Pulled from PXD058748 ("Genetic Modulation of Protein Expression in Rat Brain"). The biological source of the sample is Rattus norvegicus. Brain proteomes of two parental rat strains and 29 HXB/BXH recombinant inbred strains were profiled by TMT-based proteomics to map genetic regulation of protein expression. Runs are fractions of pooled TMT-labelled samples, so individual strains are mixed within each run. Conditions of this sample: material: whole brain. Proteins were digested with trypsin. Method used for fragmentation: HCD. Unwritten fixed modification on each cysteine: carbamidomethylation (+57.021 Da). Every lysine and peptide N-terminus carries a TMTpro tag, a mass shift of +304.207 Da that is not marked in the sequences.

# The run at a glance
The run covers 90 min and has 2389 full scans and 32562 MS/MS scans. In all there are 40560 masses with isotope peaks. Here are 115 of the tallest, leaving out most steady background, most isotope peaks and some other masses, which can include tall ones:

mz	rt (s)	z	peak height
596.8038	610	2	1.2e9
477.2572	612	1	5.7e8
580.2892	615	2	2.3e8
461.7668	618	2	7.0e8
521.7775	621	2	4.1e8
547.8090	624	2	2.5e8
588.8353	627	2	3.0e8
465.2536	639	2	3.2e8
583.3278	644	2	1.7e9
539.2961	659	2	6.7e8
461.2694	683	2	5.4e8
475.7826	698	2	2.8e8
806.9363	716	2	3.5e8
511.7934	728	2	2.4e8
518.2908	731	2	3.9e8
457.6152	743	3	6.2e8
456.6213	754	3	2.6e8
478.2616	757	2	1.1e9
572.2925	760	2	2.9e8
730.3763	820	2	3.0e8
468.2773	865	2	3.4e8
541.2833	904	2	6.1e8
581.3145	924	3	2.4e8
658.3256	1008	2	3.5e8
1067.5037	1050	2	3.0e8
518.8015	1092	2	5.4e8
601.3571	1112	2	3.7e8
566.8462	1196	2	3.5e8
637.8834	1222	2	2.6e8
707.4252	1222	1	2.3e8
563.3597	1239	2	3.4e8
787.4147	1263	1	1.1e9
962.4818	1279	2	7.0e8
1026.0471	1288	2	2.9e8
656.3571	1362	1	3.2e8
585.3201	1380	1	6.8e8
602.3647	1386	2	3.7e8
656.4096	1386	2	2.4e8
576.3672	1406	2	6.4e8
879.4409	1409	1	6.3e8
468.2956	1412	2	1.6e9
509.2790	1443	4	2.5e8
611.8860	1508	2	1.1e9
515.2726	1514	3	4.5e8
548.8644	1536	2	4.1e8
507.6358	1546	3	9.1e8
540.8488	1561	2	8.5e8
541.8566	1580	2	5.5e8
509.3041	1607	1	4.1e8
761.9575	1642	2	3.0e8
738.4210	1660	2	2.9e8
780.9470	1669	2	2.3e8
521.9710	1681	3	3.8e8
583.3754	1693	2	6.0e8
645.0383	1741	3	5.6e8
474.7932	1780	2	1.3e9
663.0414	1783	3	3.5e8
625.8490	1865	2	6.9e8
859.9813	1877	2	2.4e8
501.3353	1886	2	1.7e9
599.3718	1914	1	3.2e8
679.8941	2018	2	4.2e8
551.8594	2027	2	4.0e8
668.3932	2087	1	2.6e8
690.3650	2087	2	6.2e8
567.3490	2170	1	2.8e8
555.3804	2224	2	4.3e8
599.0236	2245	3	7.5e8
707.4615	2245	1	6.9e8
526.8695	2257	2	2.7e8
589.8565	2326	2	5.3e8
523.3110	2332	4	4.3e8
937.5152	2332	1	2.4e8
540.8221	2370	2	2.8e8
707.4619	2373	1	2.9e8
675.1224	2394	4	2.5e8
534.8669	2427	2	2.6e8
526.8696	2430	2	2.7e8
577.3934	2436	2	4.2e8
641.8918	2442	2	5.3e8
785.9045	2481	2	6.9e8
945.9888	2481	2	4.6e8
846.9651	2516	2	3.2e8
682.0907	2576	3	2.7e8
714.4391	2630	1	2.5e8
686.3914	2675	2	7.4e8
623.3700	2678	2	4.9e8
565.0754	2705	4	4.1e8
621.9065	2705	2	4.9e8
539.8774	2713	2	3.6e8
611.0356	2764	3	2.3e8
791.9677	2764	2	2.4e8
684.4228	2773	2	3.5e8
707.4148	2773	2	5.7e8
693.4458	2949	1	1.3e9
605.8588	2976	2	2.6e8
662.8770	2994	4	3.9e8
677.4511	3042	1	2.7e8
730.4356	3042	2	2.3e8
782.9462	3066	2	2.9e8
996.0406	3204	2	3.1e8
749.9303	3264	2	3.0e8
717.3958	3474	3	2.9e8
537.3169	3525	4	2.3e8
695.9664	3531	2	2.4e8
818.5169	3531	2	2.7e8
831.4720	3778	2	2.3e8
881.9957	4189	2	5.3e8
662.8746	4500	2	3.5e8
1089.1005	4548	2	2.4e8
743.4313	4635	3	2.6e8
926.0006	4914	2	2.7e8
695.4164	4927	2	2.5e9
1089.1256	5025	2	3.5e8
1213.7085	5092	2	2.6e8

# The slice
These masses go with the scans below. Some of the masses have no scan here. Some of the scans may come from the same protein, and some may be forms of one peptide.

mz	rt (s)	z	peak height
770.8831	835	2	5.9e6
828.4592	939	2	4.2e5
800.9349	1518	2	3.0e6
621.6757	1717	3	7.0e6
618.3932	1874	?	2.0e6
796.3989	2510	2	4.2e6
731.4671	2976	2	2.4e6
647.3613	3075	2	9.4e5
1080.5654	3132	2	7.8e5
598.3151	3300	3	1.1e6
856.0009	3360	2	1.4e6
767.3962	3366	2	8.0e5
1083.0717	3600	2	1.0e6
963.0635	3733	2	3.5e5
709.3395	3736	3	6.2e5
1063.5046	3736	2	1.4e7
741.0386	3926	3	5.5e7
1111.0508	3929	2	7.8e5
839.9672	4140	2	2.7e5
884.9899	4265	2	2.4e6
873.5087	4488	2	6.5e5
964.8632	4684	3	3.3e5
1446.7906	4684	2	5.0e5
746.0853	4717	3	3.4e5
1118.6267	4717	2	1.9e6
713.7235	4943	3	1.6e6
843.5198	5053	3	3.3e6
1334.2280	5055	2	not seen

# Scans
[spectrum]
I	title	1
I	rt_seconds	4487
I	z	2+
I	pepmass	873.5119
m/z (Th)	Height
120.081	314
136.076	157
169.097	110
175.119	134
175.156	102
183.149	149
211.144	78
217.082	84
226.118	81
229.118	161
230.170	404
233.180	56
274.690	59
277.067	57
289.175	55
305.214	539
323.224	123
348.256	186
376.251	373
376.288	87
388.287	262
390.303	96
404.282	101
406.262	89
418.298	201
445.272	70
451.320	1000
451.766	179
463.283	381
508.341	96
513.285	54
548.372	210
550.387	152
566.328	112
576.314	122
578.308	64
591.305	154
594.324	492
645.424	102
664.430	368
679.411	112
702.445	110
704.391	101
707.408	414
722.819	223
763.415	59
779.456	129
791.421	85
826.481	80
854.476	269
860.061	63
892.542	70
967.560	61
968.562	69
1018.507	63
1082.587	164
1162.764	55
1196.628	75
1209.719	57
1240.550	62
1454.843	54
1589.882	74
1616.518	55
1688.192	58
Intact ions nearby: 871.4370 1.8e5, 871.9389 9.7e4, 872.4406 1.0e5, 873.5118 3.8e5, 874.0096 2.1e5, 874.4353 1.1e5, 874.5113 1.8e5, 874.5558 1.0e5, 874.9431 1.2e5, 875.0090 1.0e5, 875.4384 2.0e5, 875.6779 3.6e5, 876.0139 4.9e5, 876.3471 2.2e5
Fragment annotation:
- imm(F), 120.08
- internal LD, 229.12
- intact tag, 305.21
- a1, 348.26
- b1, 376.25
- b2-H2O, 445.27
- y1, 451.32
- b2, 463.28
- y2, 550.39
- a3, 566.33
- b3-H2O, 576.31
- b3, 594.32
- y3, 664.43
- a4, 679.41
- b4, 707.41
- y4, 779.46
- a5, 826.48
- b5, 854.48
- y5, 892.54
- b6, 967.56
- b6 13C, 968.56
- b7, 1082.59
- b8, 1196.63
Proposed peptide: ASMLFLDNVK
Est. probability: 99%
Source protein: Family with sequence similarity 151, member B (Fam151b, A0ABZ3NNM5)

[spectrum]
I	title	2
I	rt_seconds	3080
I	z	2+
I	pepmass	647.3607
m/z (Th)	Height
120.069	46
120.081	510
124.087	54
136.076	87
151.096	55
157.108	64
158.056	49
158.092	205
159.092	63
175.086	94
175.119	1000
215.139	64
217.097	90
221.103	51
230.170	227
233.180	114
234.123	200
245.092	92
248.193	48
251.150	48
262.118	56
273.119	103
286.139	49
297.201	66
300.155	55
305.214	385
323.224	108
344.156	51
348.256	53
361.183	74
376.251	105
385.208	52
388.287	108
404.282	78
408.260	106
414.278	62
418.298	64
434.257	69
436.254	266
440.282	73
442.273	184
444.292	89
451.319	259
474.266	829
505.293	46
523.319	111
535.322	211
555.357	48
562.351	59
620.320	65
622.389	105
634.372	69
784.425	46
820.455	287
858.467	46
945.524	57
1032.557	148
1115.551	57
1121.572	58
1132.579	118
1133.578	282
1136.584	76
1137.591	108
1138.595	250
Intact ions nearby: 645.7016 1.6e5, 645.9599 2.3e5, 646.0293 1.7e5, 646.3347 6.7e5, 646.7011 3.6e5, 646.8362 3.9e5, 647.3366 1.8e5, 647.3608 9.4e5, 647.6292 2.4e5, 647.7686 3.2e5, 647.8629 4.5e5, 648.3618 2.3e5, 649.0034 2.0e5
Fragment annotation:
- y1-H2O, 157.11
- y1-NH3, 158.09
- y1, 175.12
- y2-NH3, 273.12
- internal LGD, 286.14
- internal DIA, 300.16
- intact tag, 305.21
- y3-NH3, 344.16
- y3, 361.18
- internal VLGD, 385.21
- a1, 408.26
- b1, 436.25
- y4, 474.27
- b2, 535.32
- b5, 820.46
- y8, 858.47
Proposed peptide: MVLGDIADR
Est. probability: 98%
Source protein: SNF-related serine/threonine-protein kinase (Snrk, Q63553)

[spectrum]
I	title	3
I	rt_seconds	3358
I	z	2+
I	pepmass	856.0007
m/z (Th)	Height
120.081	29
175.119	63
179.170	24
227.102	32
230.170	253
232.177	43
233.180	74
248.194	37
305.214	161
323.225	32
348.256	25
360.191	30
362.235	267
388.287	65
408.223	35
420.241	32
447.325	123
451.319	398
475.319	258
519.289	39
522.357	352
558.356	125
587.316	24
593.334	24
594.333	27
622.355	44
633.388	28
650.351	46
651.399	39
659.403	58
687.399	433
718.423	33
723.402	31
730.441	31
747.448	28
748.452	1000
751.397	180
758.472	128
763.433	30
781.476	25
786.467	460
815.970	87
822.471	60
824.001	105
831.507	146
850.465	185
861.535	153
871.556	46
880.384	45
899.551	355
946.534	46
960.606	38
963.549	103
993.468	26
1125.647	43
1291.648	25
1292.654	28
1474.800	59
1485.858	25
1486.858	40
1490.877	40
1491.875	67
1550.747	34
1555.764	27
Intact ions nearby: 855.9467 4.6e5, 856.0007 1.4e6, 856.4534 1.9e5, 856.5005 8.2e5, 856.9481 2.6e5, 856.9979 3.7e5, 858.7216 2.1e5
Fragment annotation:
- internal PE, 227.10
- intact tag, 305.21
- b1, 362.24
- a2, 447.33
- y1, 451.32
- b2, 475.32
- y2, 522.36
- b3-CH4SO, 558.36
- b3, 622.36
- y3-H2O, 633.39
- y3, 651.40
- b4-CH4SO, 687.40
- a4, 723.40
- y4-H2O, 730.44
- y4, 748.45
- b4, 751.40
- b5-CH4SO, 786.47
- a5, 822.47
- prec-CH4SO++, 824.00
- b5, 850.47
- y5, 861.54
- b6-CH4SO, 899.55
- y6, 960.61
- b6, 963.55
- b8-CH4SO, 1125.65
Proposed peptide: GLM[Oxidation]EVLPEAK
Est. probability: 99%
Source protein: ADP-ribosylhydrolase ARH1 (Adprh, Q02589)

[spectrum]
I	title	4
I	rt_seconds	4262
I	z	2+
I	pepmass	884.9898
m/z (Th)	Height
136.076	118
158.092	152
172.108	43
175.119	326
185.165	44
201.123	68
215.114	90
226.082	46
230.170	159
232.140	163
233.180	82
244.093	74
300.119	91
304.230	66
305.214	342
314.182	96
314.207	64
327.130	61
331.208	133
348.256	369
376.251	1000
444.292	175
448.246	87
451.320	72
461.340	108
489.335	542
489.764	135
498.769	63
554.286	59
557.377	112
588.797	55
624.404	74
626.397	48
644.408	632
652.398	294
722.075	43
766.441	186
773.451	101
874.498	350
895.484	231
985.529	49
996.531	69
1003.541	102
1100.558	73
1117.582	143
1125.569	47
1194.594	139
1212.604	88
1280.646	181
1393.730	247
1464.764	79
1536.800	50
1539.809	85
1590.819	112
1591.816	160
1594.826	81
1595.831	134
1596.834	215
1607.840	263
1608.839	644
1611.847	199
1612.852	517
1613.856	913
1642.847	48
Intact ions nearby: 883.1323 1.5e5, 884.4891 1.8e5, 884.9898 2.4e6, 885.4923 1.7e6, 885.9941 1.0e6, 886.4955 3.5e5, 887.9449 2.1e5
Fragment annotation:
- imm(Y), 136.08
- y1-NH3, 158.09
- y1, 175.12
- internal SL, 201.12
- y2-NH3, 215.11
- internal NE-H2O, 226.08
- y2, 232.14
- internal NE, 244.09
- intact tag, 305.21
- y3-NH3, 314.18
- internal SLL, 314.21
- y3, 331.21
- a1, 348.26
- b1, 376.25
- y4, 444.29
- a2, 461.34
- b2, 489.34
- y5, 557.38
- a3, 624.40
- y6-H2O, 626.40
- y6, 644.41
- b3, 652.40
- b4, 766.44
- y7, 773.45
- y8, 874.50
- b5, 895.48
- y9-H2O, 985.53
- b6, 996.53
- y9, 1003.54
- y10-NH3, 1100.56
- y10, 1117.58
- b7, 1125.57
- b8-H2O, 1194.59
- b8, 1212.60
- y11, 1280.65
- y12, 1393.73
Proposed peptide: ALYNETESLLVGR
Est. probability: 99%
Source protein: Diacylglycerol kinase (Dgkh, D3ZSZ6)

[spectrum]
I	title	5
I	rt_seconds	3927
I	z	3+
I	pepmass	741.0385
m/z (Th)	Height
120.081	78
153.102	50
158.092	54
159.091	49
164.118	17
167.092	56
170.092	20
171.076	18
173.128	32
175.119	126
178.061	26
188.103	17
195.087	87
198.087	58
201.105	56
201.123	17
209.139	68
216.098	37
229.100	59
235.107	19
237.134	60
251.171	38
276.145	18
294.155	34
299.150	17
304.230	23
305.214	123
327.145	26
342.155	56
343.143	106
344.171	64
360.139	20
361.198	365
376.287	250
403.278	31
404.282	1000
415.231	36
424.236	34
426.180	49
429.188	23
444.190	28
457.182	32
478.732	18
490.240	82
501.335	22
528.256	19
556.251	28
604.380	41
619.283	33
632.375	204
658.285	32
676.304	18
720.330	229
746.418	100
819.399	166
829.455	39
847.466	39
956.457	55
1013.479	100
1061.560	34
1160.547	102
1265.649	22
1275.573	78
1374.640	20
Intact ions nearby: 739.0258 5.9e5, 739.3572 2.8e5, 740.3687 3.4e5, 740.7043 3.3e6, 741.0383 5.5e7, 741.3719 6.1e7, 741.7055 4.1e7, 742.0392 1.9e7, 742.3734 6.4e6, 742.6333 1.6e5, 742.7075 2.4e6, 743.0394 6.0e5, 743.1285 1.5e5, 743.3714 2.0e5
Fragment annotation:
- imm(F), 120.08
- y1-NH3, 158.09
- imm(W), 159.09
- internal GH-CO, 167.09
- internal TV-CO, 173.13
- y1, 175.12
- internal NT-CO, 188.10
- internal GH, 195.09
- internal NT-H2O, 198.09
- internal PM-CO, 201.11
- internal TV, 201.12
- internal HV-CO, 209.14
- internal NT, 216.10
- internal PM, 229.10
- internal HV, 237.13
- internal GHV, 294.16
- intact tag, 305.21
- internal FGH, 342.16
- internal PMN, 343.14
- y2-NH3, 344.17
- internal TEE, 360.14
- y2, 361.20
- a1, 376.29
- b1, 404.28
- internal PMNT, 444.19
- internal DFGH, 457.18
- y7++, 478.73
- y3, 490.24
- b2, 501.34
- a3, 604.38
- y4, 619.28
- b3, 632.38
- internal PMNTVD, 658.29
- y5, 720.33
- b4, 746.42
- y6, 819.40
- b5-H2O, 829.46
- b5, 847.47
- y7, 956.46
- y8, 1013.48
- b7, 1061.56
- y9, 1160.55
- b9, 1265.65
- y10, 1275.57
- y11, 1374.64
Proposed peptide: VPMNTVDFGHVTEEWR
Est. probability: 99%
Source protein: Synaptotagmin-1 (Syt1, P21707)

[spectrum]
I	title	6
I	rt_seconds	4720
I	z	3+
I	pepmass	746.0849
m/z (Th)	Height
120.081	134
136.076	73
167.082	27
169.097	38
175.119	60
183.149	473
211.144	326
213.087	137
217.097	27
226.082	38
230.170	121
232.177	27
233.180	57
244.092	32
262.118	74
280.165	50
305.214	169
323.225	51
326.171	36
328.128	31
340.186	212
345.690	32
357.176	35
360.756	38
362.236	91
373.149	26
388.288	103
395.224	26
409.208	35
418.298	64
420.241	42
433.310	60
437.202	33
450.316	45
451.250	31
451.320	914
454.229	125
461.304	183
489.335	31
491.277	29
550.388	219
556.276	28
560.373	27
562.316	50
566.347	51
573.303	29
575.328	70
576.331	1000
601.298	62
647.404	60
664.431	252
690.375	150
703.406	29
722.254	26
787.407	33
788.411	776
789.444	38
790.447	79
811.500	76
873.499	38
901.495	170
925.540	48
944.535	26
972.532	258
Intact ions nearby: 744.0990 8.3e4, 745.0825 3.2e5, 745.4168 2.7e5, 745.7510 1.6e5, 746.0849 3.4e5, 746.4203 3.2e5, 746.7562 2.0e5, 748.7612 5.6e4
Fragment annotation:
- imm(F), 120.08
- internal AP, 169.10
- internal PL-CO, 183.15
- internal PL, 211.14
- internal DP, 213.09
- internal EN-H2O, 226.08
- internal EN, 244.09
- internal NF, 262.12
- intact tag, 305.21
- internal PDL, 326.17
- internal PLE, 340.19
- internal LEN, 357.18
- b1, 362.24
- a2, 433.31
- y1, 451.32
- internal PLEN, 454.23
- b2, 461.30
- y2, 550.39
- y7-H2O++, 575.33
- b3, 576.33
- internal PLENF, 601.30
- y3-NH3, 647.40
- y3, 664.43
- b5, 788.41
- y4, 811.50
- a6, 873.50
- b6, 901.50
- y5, 925.54
- a7, 944.54
- b7, 972.53
Proposed peptide: GVDPDLAPLENFNVK
Est. probability: 99%
Source protein: Dishevelled associated activator of morphogenesis 2 (Daam2, A0A0G2K988)
Another precursor seems to contribute: DAAQVILSAIDEHDK, 3+, precursor 745.08. Ions: b2 491.28, b3 562.32, y2 566.35, b4 690.38, y3 703.41, b5 789.44

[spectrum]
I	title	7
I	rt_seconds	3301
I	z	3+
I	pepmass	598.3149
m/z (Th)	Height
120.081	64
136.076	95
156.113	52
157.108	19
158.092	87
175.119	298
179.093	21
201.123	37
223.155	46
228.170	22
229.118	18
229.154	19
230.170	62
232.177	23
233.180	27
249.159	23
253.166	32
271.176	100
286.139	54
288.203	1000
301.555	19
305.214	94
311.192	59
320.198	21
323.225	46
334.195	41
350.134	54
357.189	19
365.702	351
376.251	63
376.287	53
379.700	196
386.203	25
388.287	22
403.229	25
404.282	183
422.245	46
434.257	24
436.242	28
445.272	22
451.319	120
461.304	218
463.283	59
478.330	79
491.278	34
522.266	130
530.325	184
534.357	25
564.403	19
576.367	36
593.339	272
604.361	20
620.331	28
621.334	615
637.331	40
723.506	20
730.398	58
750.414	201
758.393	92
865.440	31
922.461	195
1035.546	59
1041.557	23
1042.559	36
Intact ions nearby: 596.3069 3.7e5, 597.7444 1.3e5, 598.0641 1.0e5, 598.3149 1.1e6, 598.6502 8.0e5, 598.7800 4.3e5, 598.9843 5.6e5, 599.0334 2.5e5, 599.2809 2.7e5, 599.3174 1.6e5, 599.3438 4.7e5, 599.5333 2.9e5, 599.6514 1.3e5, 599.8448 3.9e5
Fragment annotation:
- imm(Y), 136.08
- y1-H2O, 157.11
- y1-NH3, 158.09
- y1, 175.12
- internal DL-CO, 201.12
- internal DL, 229.12
- y2-NH3, 271.18
- internal IGD, 286.14
- y2, 288.20
- intact tag, 305.21
- internal YAD, 350.13
- a1, 376.29
- b4++, 379.70
- y3-NH3, 386.20
- y3, 403.23
- b1, 404.28
- b5++, 436.24
- b2, 461.30
- b7++, 522.27
- a3, 593.34
- b3, 621.33
- y5, 637.33
- a4, 730.40
- y6, 750.41
- b4, 758.39
- y7, 865.44
- y8, 922.46
- y9, 1035.55
Proposed peptide: VGCHIGDLYADLR
Est. probability: 99%
Source protein: Spectrin, beta, non-erythrocytic 4 (Sptbn4, A0A0G2K677)

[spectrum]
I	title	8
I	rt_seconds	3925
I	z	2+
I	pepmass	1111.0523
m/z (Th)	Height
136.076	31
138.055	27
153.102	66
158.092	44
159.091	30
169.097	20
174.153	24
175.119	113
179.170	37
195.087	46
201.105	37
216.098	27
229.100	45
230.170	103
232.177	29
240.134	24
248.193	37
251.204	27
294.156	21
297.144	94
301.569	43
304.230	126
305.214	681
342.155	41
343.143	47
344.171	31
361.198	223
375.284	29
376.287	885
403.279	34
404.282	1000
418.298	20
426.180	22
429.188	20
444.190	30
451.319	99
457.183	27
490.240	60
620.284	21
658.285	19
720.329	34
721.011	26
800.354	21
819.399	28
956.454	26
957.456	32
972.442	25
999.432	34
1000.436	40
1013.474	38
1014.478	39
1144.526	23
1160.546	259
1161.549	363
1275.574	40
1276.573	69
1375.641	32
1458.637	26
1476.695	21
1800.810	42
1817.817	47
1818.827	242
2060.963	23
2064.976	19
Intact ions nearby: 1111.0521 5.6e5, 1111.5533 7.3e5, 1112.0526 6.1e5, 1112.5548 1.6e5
Same neutral mass as scan 5, in a different charge state and at about the same time. Recurring here: scan 5's y2, y3, y5, y6, y7, y8, y9 and y10.
Fragment annotation:
- y1-NH3, 158.09
- imm(W), 159.09
- y1, 175.12
- internal GH, 195.09
- internal PM-CO, 201.11
- internal NT, 216.10
- internal PM, 229.10
- internal GHV, 294.16
- intact tag, 305.21
- internal FGH, 342.16
- internal PMN, 343.14
- y2-NH3, 344.17
- y2, 361.20
- a1, 376.29
- b1, 404.28
- internal PMNT, 444.19
- internal DFGH, 457.18
- y3, 490.24
- internal PMNTVD, 658.29
- y5, 720.33
- y6, 819.40
- y7, 956.45
- y8, 1013.47
- y8 13C, 1014.48
- y9, 1160.55
- y9 13C, 1161.55
- y10, 1275.57
- y15-NH3, 1800.81
- y15, 1817.82
Proposed peptide: VPMNTVDFGHVTEEWR
Est. probability: 99%
Source protein: Synaptotagmin-1 (Syt1, P21707)

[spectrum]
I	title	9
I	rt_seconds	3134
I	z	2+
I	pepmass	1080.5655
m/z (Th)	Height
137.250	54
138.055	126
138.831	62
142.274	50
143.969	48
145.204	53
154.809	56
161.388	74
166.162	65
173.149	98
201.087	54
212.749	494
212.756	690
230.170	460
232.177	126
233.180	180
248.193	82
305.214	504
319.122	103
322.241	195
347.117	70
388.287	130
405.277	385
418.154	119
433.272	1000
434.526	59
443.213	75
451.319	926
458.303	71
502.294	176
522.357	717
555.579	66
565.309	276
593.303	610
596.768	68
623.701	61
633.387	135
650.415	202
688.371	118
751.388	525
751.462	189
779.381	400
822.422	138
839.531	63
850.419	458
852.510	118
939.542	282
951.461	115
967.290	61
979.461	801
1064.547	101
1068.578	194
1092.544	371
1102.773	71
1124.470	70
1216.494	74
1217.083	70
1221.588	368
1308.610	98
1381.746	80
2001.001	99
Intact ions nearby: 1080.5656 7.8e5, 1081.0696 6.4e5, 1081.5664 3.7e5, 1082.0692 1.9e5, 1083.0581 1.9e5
Fragment annotation:
- internal AE, 201.09
- intact tag, 305.21
- internal CW-CO, 319.12
- internal CW, 347.12
- a1, 405.28
- internal CWA, 418.15
- b1, 433.27
- internal AELE, 443.21
- y1, 451.32
- y2, 522.36
- a2, 565.31
- b2, 593.30
- y3-NH3, 633.39
- y3, 650.42
- a3, 751.39
- y4, 751.46
- b3, 779.38
- a4, 822.42
- b4, 850.42
- y5, 852.51
- y6, 939.54
- a5, 951.46
- b5, 979.46
- a6, 1064.55
- y7, 1068.58
- b6, 1092.54
- b7, 1221.59
- b8, 1308.61
- y10, 1381.75
Proposed peptide: QCWAELESTTQAK
Est. probability: 99%
Source protein: Spectrin, beta, non-erythrocytic 4 (Sptbn4, A0A0G2K677)

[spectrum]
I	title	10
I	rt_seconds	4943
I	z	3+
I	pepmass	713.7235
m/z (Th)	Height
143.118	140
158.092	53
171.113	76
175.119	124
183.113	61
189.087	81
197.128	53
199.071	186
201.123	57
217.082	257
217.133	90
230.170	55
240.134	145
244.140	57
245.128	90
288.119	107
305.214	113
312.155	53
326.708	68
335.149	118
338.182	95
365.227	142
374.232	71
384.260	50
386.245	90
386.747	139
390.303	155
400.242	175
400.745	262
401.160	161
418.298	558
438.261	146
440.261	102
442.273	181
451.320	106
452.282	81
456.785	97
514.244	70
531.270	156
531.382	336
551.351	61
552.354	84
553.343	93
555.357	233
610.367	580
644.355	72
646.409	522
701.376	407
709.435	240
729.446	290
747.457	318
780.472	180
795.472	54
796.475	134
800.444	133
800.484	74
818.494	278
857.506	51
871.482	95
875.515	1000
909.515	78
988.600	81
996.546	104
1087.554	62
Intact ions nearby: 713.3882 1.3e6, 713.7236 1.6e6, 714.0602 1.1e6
Fragment annotation:
- y1-NH3, 158.09
- y1, 175.12
- internal DTA, 288.12
- intact tag, 305.21
- y2, 335.15
- a1, 390.30
- b1, 418.30
- y4-CH4SO, 531.27
- b2, 531.38
- y5-CH4SO, 644.36
- b3, 646.41
- y6-CH4SO, 701.38
- b4-H2O, 729.45
- b4, 747.46
- y7-CH4SO, 800.44
- b5-H2O, 800.48
- b5, 818.49
- b6-H2O, 857.51
- y8-CH4SO, 871.48
- b6, 875.52
- b7, 988.60
- y10-CH4SO, 1087.55
Proposed peptide: IIDTAGLSEAVGLLM[Oxidation]CR
Est. probability: 99%
Source protein: E3 ubiquitin-protein ligase TRIM32 (Trim32, Q66H79)

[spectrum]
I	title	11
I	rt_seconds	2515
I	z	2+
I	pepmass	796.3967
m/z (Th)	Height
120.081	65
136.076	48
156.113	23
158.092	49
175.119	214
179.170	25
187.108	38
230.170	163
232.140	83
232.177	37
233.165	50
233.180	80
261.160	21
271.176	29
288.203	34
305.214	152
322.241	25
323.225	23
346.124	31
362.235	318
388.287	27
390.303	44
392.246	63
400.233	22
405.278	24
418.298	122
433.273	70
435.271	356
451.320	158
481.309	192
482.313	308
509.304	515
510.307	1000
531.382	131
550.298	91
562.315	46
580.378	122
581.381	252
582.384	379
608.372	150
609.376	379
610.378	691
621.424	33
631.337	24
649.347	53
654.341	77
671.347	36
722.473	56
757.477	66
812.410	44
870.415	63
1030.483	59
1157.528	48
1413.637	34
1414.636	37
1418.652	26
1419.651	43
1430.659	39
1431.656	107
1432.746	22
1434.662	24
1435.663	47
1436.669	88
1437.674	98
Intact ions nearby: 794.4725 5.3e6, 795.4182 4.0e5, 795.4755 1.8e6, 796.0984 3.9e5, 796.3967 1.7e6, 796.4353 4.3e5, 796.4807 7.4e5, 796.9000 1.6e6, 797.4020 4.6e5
Fragment annotation:
- imm(F), 120.08
- imm(Y), 136.08
- y1-NH3, 158.09
- y1, 175.12
- y2-NH3, 271.18
- y2, 288.20
- intact tag, 305.21
- a1, 405.28
- b1, 433.27
- y3, 435.27
- y4, 550.30
- b2, 562.32
- b3-H2O, 631.34
- b3, 649.35
- b4, 812.41
- y8, 1030.48
- b7, 1157.53
Proposed peptide: QESYTEDFIR
Est. probability: 99%
Source protein: Small ribosomal subunit protein uS9m (Mrps9, A6INQ7)

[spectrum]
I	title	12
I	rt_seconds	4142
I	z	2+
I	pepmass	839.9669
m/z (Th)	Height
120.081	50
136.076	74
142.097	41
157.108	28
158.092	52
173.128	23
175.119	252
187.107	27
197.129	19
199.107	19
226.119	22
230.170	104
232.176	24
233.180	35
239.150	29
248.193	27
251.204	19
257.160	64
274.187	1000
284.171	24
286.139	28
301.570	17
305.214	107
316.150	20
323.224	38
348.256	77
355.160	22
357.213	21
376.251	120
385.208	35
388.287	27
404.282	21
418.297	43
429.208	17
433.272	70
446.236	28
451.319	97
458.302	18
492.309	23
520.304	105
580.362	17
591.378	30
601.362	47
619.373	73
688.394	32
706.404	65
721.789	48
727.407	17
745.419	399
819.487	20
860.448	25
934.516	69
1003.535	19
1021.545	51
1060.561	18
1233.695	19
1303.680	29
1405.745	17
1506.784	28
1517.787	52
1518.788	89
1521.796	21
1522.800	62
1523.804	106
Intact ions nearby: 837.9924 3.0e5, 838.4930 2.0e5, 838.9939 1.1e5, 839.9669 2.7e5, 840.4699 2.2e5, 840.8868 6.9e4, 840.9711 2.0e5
Fragment annotation:
- y1-H2O, 157.11
- y1-NH3, 158.09
- y1, 175.12
- internal SV, 187.11
- y2-NH3, 257.16
- y2, 274.19
- internal LGD, 286.14
- intact tag, 305.21
- internal SLD, 316.15
- a1, 348.26
- internal SVLG, 357.21
- b1, 376.25
- internal VLGD, 385.21
- y4-NH3, 429.21
- b2, 433.27
- y4, 446.24
- a3, 492.31
- b3, 520.30
- a4, 591.38
- b4-H2O, 601.36
- b4, 619.37
- b5-H2O, 688.39
- b5, 706.40
- y7-H2O, 727.41
- y7, 745.42
- b6, 819.49
- y8, 860.45
- b7, 934.52
- b8-H2O, 1003.54
- b8, 1021.55
- y10, 1060.56
- b10, 1233.70
- y13, 1303.68
- b12, 1405.75
Proposed peptide: AGSVSLDSVLGDVR
Est. probability: 99%
Source protein: Formin-like 1 (Fmnl1, A0A8I5ZYX6)

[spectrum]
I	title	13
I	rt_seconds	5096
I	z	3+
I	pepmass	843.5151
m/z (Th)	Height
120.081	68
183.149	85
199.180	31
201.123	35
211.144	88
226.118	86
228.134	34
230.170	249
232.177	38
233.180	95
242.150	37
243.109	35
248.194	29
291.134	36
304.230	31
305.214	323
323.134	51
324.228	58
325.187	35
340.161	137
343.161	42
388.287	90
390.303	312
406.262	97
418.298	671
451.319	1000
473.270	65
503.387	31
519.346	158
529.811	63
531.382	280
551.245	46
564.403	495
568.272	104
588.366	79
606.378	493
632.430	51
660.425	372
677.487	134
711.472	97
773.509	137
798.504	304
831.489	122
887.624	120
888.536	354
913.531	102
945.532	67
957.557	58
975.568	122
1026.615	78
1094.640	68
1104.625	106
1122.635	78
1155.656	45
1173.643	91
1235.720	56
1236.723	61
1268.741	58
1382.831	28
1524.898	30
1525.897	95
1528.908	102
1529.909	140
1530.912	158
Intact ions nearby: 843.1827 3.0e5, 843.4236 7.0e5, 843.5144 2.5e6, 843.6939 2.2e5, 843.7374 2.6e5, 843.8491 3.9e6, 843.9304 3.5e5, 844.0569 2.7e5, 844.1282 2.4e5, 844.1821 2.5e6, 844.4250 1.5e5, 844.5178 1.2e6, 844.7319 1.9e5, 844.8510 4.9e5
Fragment annotation:
- intact tag, 305.21
- internal PLL, 324.23
- internal NPL, 325.19
- internal PQN, 340.16
- internal NID, 343.16
- b1, 406.26
- y1, 451.32
- b2, 519.35
- y2, 564.40
- internal PQNID, 568.27
- b3-H2O, 588.37
- b3, 606.38
- y3, 677.49
- b5, 831.49
- y5, 887.62
- b6, 945.53
- b8, 1173.64
Proposed peptide: TISPQNIDILQNPLLIK
Est. probability: 99%
Source protein: Alpha-N-acetylgalactosaminidase (Naga, Q66H12)

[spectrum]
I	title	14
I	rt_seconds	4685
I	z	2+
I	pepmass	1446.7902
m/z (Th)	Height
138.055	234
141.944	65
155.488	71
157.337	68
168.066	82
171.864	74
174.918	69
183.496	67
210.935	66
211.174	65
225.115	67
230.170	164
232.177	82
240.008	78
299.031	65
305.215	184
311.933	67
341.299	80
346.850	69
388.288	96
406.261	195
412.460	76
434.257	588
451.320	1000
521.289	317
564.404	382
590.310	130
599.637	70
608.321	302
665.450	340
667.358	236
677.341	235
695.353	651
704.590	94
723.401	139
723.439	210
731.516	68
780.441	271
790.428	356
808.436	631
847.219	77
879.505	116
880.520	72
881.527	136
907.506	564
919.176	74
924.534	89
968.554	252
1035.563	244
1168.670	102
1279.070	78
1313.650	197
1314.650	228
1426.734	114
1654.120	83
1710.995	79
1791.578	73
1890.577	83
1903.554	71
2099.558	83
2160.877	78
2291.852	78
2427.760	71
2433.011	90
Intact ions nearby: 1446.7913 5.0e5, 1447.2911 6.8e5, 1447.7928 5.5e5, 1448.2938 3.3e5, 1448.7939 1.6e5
Fragment annotation:
- intact tag, 305.22
- a1, 406.26
- b1, 434.26
- y1, 451.32
- b2, 521.29
- y2, 564.40
- b3-H2O, 590.31
- b3, 608.32
- y3, 665.45
- a4, 667.36
- b4-H2O, 677.34
- b4, 695.35
- a5, 780.44
- b5-H2O, 790.43
- b5, 808.44
- a6, 879.51
- y5, 881.53
- b6, 907.51
- y6, 968.55
- b7, 1035.56
- y8, 1168.67
- b9, 1313.65
- b9 13C, 1314.65
- b10, 1426.73
Proposed peptide: ESSSLVQYDLIGQTVSSETIK
Est. probability: 99%
Source protein: Gamma-aminobutyric acid receptor subunit alpha-4 (Gabra4, P28471)

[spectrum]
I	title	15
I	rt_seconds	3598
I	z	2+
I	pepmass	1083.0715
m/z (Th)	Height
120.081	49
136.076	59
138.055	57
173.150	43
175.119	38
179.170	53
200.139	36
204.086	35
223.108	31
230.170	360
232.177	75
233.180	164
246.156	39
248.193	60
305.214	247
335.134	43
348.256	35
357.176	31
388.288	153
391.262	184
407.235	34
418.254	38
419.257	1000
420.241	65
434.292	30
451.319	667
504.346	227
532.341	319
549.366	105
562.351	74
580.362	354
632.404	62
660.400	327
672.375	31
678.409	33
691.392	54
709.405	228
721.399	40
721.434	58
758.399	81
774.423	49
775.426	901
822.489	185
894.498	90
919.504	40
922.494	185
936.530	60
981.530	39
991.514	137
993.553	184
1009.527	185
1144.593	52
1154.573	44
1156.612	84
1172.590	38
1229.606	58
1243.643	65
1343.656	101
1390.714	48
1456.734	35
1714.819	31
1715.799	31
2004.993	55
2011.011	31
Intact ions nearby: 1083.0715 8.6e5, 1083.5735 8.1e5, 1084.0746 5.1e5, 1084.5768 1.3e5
Fragment annotation:
- imm(F), 120.08
- imm(Y), 136.08
- intact tag, 305.21
- internal YGN, 335.13
- internal LQD, 357.18
- a1, 391.26
- b1, 419.26
- y1-NH3, 434.29
- y1, 451.32
- a2, 504.35
- b2, 532.34
- y2-H2O, 562.35
- y2, 580.36
- a3, 632.40
- b3, 660.40
- y3-H2O, 691.39
- y3, 709.41
- b4-NH3, 758.40
- b4, 775.43
- y4, 822.49
- a5, 894.50
- y5-NH3, 919.50
- b5, 922.49
- y5, 936.53
- a6, 981.53
- b6-H2O, 991.51
- y6, 993.55
- b6, 1009.53
- a7, 1144.59
- b7-H2O, 1154.57
- y7, 1156.61
- b7, 1172.59
- b8, 1229.61
- y8, 1243.64
- b9, 1343.66
- y9, 1390.71
- b10, 1456.73
- b12, 1714.82
Proposed peptide: NLQDFSYGNLEEK
Est. probability: 99%
Source protein: SLIT and NTRK-like family, member 2 (Slitrk2, D3ZK41)

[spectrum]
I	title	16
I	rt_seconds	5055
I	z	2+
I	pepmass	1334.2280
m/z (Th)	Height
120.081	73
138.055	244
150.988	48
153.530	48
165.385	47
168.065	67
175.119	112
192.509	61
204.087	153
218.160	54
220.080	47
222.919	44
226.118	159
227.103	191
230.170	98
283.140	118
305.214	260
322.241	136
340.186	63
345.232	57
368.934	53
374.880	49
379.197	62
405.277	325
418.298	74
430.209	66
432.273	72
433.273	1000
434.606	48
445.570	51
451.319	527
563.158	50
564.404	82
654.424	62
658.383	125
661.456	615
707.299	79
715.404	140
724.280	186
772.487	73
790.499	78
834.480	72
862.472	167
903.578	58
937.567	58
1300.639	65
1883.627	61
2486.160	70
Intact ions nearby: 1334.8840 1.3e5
Fragment annotation:
- imm(F), 120.08
- internal PQ, 226.12
- internal PE, 227.10
- internal PQG, 283.14
- intact tag, 305.21
- internal PEI, 340.19
- a1, 405.28
- internal PQGF, 430.21
- b1, 433.27
- y1, 451.32
- y2, 564.40
- b3, 658.38
- y3, 661.46
- b4, 715.40
- y4-H2O, 772.49
- y4, 790.50
- a5, 834.48
- b5, 862.47
- y5, 937.57
Proposed peptide: QPQGFPEILTAEDFEPLK
Est. probability: 99%
Source protein: Myocardin related transcription factor B (Mrtfb, A0A8I6A614)

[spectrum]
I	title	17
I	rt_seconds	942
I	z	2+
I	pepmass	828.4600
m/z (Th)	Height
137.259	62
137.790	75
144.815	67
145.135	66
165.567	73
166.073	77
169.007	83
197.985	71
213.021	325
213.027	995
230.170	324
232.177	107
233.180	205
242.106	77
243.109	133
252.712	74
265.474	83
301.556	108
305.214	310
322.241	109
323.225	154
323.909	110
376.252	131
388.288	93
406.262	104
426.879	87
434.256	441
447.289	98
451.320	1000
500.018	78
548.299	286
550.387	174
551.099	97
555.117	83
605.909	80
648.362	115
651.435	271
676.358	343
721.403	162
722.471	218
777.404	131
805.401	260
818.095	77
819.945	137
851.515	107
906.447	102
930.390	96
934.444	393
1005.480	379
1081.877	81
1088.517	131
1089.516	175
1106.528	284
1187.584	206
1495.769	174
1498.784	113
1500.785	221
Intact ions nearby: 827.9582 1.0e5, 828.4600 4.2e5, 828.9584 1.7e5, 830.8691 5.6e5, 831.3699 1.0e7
Fragment annotation:
- internal NQ, 243.11
- intact tag, 305.21
- a1, 406.26
- b1, 434.26
- y1, 451.32
- b2, 548.30
- y2, 550.39
- a3, 648.36
- y3, 651.44
- b3, 676.36
- y4, 722.47
- a4, 777.40
- b4, 805.40
- prec-NH3++, 819.95
- y5, 851.52
- a5, 906.45
- b5, 934.44
- b6, 1005.48
- b7-H2O, 1088.52
- b7-H2O 13C, 1089.52
- b7, 1106.53
- b8-H2O, 1187.58
Proposed peptide: ENQEEATVK
Est. probability: 99%
Source protein: Histidine-rich calcium binding protein (Hrc, Q80W59)

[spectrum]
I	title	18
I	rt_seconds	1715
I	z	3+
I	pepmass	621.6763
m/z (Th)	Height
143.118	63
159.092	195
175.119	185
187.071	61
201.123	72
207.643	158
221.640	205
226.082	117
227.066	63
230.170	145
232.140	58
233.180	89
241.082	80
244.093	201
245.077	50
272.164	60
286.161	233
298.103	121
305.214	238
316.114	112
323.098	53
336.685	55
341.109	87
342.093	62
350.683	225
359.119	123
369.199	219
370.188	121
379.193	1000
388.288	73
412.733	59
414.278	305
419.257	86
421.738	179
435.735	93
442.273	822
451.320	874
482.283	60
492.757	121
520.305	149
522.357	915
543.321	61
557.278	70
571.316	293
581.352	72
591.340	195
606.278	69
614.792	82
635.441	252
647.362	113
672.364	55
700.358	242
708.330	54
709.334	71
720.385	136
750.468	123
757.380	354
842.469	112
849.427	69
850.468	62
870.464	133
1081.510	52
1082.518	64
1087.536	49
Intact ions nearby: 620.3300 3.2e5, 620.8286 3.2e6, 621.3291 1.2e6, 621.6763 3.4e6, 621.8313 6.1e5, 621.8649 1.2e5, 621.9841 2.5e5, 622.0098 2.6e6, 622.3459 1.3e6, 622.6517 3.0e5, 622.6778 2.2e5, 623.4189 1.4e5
Fragment annotation:
- internal EG, 187.07
- b1++, 221.64
- internal NE-H2O, 226.08
- internal ED-H2O, 227.07
- internal NE, 244.09
- internal ED, 245.08
- b2++, 286.16
- internal EEG-H2O, 298.10
- intact tag, 305.21
- internal EEG, 316.11
- internal NED-H2O, 341.11
- b3++, 350.68
- internal NED, 359.12
- b4-H2O++, 370.19
- b4++, 379.19
- a1, 414.28
- b5++, 435.74
- b1, 442.27
- y1, 451.32
- b6++, 492.76
- y2, 522.36
- a2, 543.32
- b7++, 557.28
- b2, 571.32
- b8-NH3++, 606.28
- b8++, 614.79
- y3, 635.44
- a3, 672.36
- b3, 700.36
- y4, 750.47
- b4, 757.38
- a5, 842.47
- b5, 870.46
Proposed peptide: HEEGLNEDLAK
Est. probability: 99%
Source protein: SNF-related serine/threonine-protein kinase (Snrk, Q63553)

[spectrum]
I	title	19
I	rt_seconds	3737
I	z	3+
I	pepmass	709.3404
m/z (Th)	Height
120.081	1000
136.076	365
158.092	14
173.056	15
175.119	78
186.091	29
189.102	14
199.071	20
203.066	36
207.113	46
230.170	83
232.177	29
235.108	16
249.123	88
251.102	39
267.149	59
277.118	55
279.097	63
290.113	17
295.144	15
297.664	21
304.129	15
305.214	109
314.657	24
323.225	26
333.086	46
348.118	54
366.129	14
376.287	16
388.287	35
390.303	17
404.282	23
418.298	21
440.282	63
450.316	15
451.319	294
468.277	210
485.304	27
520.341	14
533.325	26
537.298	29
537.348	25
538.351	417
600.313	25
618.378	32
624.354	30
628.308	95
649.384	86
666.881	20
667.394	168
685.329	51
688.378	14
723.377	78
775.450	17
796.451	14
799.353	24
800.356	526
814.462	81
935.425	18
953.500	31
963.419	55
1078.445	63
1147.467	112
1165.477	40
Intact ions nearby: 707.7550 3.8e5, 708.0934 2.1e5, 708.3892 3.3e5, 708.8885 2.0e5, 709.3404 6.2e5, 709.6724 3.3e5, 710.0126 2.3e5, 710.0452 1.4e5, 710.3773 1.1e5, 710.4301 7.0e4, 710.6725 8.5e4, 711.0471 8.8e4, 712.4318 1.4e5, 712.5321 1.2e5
Fragment annotation:
- imm(F), 120.08
- imm(Y), 136.08
- internal GD, 173.06
- internal DS, 203.07
- internal SF-CO, 207.11
- internal SF, 235.11
- internal FE-CO, 249.12
- internal DY-CO, 251.10
- internal FF-CO, 267.15
- internal FE, 277.12
- internal DY, 279.10
- internal FF, 295.14
- intact tag, 305.21
- internal CGD, 333.09
- internal YDS-H2O, 348.12
- internal YDS, 366.13
- a1, 440.28
- y1, 451.32
- b1, 468.28
- y2-H2O, 520.34
- y2, 538.35
- a2, 600.31
- b2, 628.31
- y3-H2O, 649.38
- y3, 667.39
- b3, 685.33
- y4-H2O, 796.45
- b4, 800.36
- y4, 814.46
- a5, 935.43
- b5, 963.42
- b6, 1078.45
- b7-H2O, 1147.47
- b7, 1165.48
Proposed peptide: YCGDYDSFFESK
Est. probability: 99%
Source protein: SH3 domain binding glutamate-rich protein like 2 (Sh3bgrl2, A0ABK0LV52)

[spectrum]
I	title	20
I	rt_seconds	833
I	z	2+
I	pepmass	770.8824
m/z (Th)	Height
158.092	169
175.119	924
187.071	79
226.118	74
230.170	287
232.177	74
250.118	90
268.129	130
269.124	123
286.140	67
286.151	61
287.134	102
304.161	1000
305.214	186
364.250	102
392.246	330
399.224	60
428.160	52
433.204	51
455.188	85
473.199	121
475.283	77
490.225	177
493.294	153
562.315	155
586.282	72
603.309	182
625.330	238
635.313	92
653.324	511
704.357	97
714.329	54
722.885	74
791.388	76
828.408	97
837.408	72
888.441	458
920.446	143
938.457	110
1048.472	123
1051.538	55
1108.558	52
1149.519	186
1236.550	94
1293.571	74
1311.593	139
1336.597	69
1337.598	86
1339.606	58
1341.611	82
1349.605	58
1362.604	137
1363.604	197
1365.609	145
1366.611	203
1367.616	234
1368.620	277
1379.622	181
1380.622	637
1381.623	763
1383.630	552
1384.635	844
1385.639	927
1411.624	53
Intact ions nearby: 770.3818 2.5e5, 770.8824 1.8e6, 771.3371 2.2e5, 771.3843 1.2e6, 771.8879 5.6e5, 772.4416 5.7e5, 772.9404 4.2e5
Fragment annotation:
- y1-NH3, 158.09
- y1, 175.12
- internal GE, 187.07
- internal PST-H2O, 268.13
- internal PST, 286.14
- y2-H2O, 286.15
- y2-NH3, 287.13
- y2, 304.16
- intact tag, 305.21
- a1, 364.25
- b1, 392.25
- internal PSTL, 399.22
- y3, 433.20
- y4-NH3, 473.20
- b2-H2O, 475.28
- y4, 490.23
- b2, 493.29
- y5-NH3, 586.28
- y5, 603.31
- a3, 625.33
- b3-H2O, 635.31
- b3, 653.32
- y6, 704.36
- y7, 791.39
- b5, 837.41
- y8, 888.44
- b6-H2O, 920.45
- b6, 938.46
- y9, 1048.47
- b7, 1051.54
- b8, 1108.56
- y10, 1149.52
Proposed peptide: STCPSTLGEER
Est. probability: 99%
Source protein: PNKD metallo-beta-lactamase domain containing (Pnkd, D3ZXB0)

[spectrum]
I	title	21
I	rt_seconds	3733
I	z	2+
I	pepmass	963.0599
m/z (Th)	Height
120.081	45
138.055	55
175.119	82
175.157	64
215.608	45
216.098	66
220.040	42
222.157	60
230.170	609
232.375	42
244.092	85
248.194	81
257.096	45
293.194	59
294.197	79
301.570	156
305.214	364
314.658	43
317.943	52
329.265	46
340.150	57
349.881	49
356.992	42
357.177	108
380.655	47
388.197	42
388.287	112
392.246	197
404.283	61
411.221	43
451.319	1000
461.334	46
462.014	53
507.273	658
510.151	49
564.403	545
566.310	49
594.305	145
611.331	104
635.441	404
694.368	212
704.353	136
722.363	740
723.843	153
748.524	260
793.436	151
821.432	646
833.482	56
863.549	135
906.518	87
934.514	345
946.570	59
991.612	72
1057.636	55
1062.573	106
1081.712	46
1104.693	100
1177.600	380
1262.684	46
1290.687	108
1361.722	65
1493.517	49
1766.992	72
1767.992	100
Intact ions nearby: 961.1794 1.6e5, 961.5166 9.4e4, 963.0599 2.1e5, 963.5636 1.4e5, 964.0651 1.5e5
Fragment annotation:
- internal SQ, 216.10
- internal QD, 244.09
- intact tag, 305.21
- internal IQD, 357.18
- b1, 392.25
- y1, 451.32
- b2, 507.27
- y2, 564.40
- a3, 566.31
- b3, 594.31
- y3, 635.44
- a4, 694.37
- b4-H2O, 704.35
- b4, 722.36
- y4, 748.52
- a5, 793.44
- b5, 821.43
- y5, 863.55
- a6, 906.52
- b6, 934.51
- y6, 991.61
- b7, 1062.57
- y7, 1104.69
- b8, 1177.60
- a9, 1262.68
- b9, 1290.69
- b10, 1361.72
Proposed peptide: SDSQVIQDIALK
Est. probability: 99%
Source protein: DENN domain containing 10 (Dennd10, A0ABK0LUV8)

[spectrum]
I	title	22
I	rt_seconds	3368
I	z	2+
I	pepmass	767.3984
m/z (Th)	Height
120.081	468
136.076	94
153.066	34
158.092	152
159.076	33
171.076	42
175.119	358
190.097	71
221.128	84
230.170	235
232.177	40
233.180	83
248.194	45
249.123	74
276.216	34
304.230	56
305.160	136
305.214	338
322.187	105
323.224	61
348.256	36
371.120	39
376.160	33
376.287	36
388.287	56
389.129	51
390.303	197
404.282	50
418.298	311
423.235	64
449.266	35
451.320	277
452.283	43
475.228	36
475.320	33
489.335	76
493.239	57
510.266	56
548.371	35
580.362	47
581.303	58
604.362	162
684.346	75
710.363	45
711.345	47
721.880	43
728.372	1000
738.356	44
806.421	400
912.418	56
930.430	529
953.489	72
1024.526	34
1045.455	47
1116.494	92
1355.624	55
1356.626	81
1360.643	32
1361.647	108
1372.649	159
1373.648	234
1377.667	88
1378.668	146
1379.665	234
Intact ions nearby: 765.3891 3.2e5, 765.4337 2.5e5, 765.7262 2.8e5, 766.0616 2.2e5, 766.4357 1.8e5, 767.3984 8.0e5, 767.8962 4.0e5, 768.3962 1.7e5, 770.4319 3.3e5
Fragment annotation:
- imm(F), 120.08
- y1-NH3, 158.09
- internal AS, 159.08
- y1, 175.12
- internal TF-CO, 221.13
- internal TF, 249.12
- y2-NH3, 305.16
- intact tag, 305.21
- y2, 322.19
- internal ADSD, 389.13
- a1, 390.30
- b1, 418.30
- y3, 423.24
- b2, 489.34
- y4-NH3, 493.24
- y4, 510.27
- y5, 581.30
- b3, 604.36
- y6-H2O, 710.36
- y6-NH3, 711.35
- y6, 728.37
- b5, 806.42
- y8-H2O, 912.42
- y8, 930.43
- b6, 953.49
- b7, 1024.53
- y9, 1045.46
- y10, 1116.49
Proposed peptide: LADSDFASTFR
Est. probability: 99%
Source protein: COP9 signalosome subunit 7A (Cops7a, G3V8Z9)

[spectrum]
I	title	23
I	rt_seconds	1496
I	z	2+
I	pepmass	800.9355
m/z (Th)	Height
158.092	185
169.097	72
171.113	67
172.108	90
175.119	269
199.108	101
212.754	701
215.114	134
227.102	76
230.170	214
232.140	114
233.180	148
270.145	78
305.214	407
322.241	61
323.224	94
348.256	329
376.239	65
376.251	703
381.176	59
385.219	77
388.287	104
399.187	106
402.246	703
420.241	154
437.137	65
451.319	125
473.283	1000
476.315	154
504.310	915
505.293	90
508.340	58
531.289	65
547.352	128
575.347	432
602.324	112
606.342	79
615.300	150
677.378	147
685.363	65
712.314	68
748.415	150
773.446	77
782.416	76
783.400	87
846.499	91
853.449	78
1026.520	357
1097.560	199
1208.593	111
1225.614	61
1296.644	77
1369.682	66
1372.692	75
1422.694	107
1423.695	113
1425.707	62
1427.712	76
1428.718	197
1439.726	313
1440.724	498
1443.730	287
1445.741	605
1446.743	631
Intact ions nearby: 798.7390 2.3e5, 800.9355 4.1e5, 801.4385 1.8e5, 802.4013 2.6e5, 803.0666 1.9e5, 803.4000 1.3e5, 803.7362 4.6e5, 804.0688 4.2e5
Fragment annotation:
- y1-NH3, 158.09
- y1, 175.12
- y2-NH3, 215.11
- y2, 232.14
- intact tag, 305.21
- a1, 348.26
- b1, 376.25
- internal PAPD, 381.18
- y5, 473.28
- b2, 505.29
- b3, 606.34
- b4, 677.38
- y7, 685.36
- b5, 748.42
- y9, 853.45
- y13-NH3, 1208.59
- y13, 1225.61
Proposed peptide: AETAAPAPDGLAGR
Est. probability: 99%
Source protein: Protein C-mannosyl-transferase DPY19L1 (Dpy19l1, D4AD75)

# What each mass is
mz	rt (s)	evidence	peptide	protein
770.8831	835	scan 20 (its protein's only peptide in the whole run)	STCPSTLGEER	Pnkd (rests on one peptide)
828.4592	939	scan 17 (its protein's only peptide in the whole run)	ENQEEATVK	Hrc (rests on one peptide)
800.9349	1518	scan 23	AETAAPAPDGLAGR	Dpy19l1
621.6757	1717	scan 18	HEEGLNEDLAK	Snrk
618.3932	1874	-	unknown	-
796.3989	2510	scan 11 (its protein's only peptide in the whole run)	QESYTEDFIR	Mrps9 (rests on one peptide)
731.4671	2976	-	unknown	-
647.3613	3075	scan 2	MVLGDIADR	Snrk
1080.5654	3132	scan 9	QCWAELESTTQAK	Sptbn4
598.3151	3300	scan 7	VGCHIGDLYADLR	Sptbn4
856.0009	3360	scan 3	GLM[Oxidation]EVLPEAK	Adprh
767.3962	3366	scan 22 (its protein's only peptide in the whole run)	LADSDFASTFR	Cops7a (rests on one peptide)
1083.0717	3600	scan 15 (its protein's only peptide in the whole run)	NLQDFSYGNLEEK	Slitrk2 (rests on one peptide)
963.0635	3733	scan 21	SDSQVIQDIALK	Dennd10
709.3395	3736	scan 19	YCGDYDSFFESK	Sh3bgrl2
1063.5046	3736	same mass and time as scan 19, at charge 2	YCGDYDSFFESK	Sh3bgrl2
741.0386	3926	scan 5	VPMNTVDFGHVTEEWR	Syt1
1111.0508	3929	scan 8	VPMNTVDFGHVTEEWR	Syt1
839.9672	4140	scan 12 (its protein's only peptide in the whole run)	AGSVSLDSVLGDVR	Fmnl1 (rests on one peptide)
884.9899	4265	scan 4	ALYNETESLLVGR	Dgkh
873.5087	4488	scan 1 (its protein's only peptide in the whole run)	ASMLFLDNVK	Fam151b (rests on one peptide)
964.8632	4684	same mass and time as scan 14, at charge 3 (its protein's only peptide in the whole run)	ESSSLVQYDLIGQTVSSETIK	Gabra4 (rests on one peptide)
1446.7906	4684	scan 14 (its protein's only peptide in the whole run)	ESSSLVQYDLIGQTVSSETIK	Gabra4 (rests on one peptide)
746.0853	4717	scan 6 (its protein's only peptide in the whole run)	GVDPDLAPLENFNVK	Daam2 (rests on one peptide)
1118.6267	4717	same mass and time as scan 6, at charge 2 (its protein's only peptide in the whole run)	GVDPDLAPLENFNVK	Daam2 (rests on one peptide)
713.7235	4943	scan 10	IIDTAGLSEAVGLLM[Oxidation]CR	Trim32
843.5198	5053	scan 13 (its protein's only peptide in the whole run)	TISPQNIDILQNPLLIK	Naga (rests on one peptide)
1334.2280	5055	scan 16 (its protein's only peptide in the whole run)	QPQGFPEILTAEDFEPLK	Mrtfb (rests on one peptide)

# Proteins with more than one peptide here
- Scans 2 and 18: 2 peptides of SNF-related serine/threonine-protein kinase (Snrk, Q63553). These scans cover residues 107-117 and 302-310 of its 746 residues.
- Scans 7 and 9: 2 peptides of Spectrin, beta, non-erythrocytic 4 (Sptbn4, A0A0G2K677). These scans cover residues 127-139 and 1434-1446 of its 2609 residues.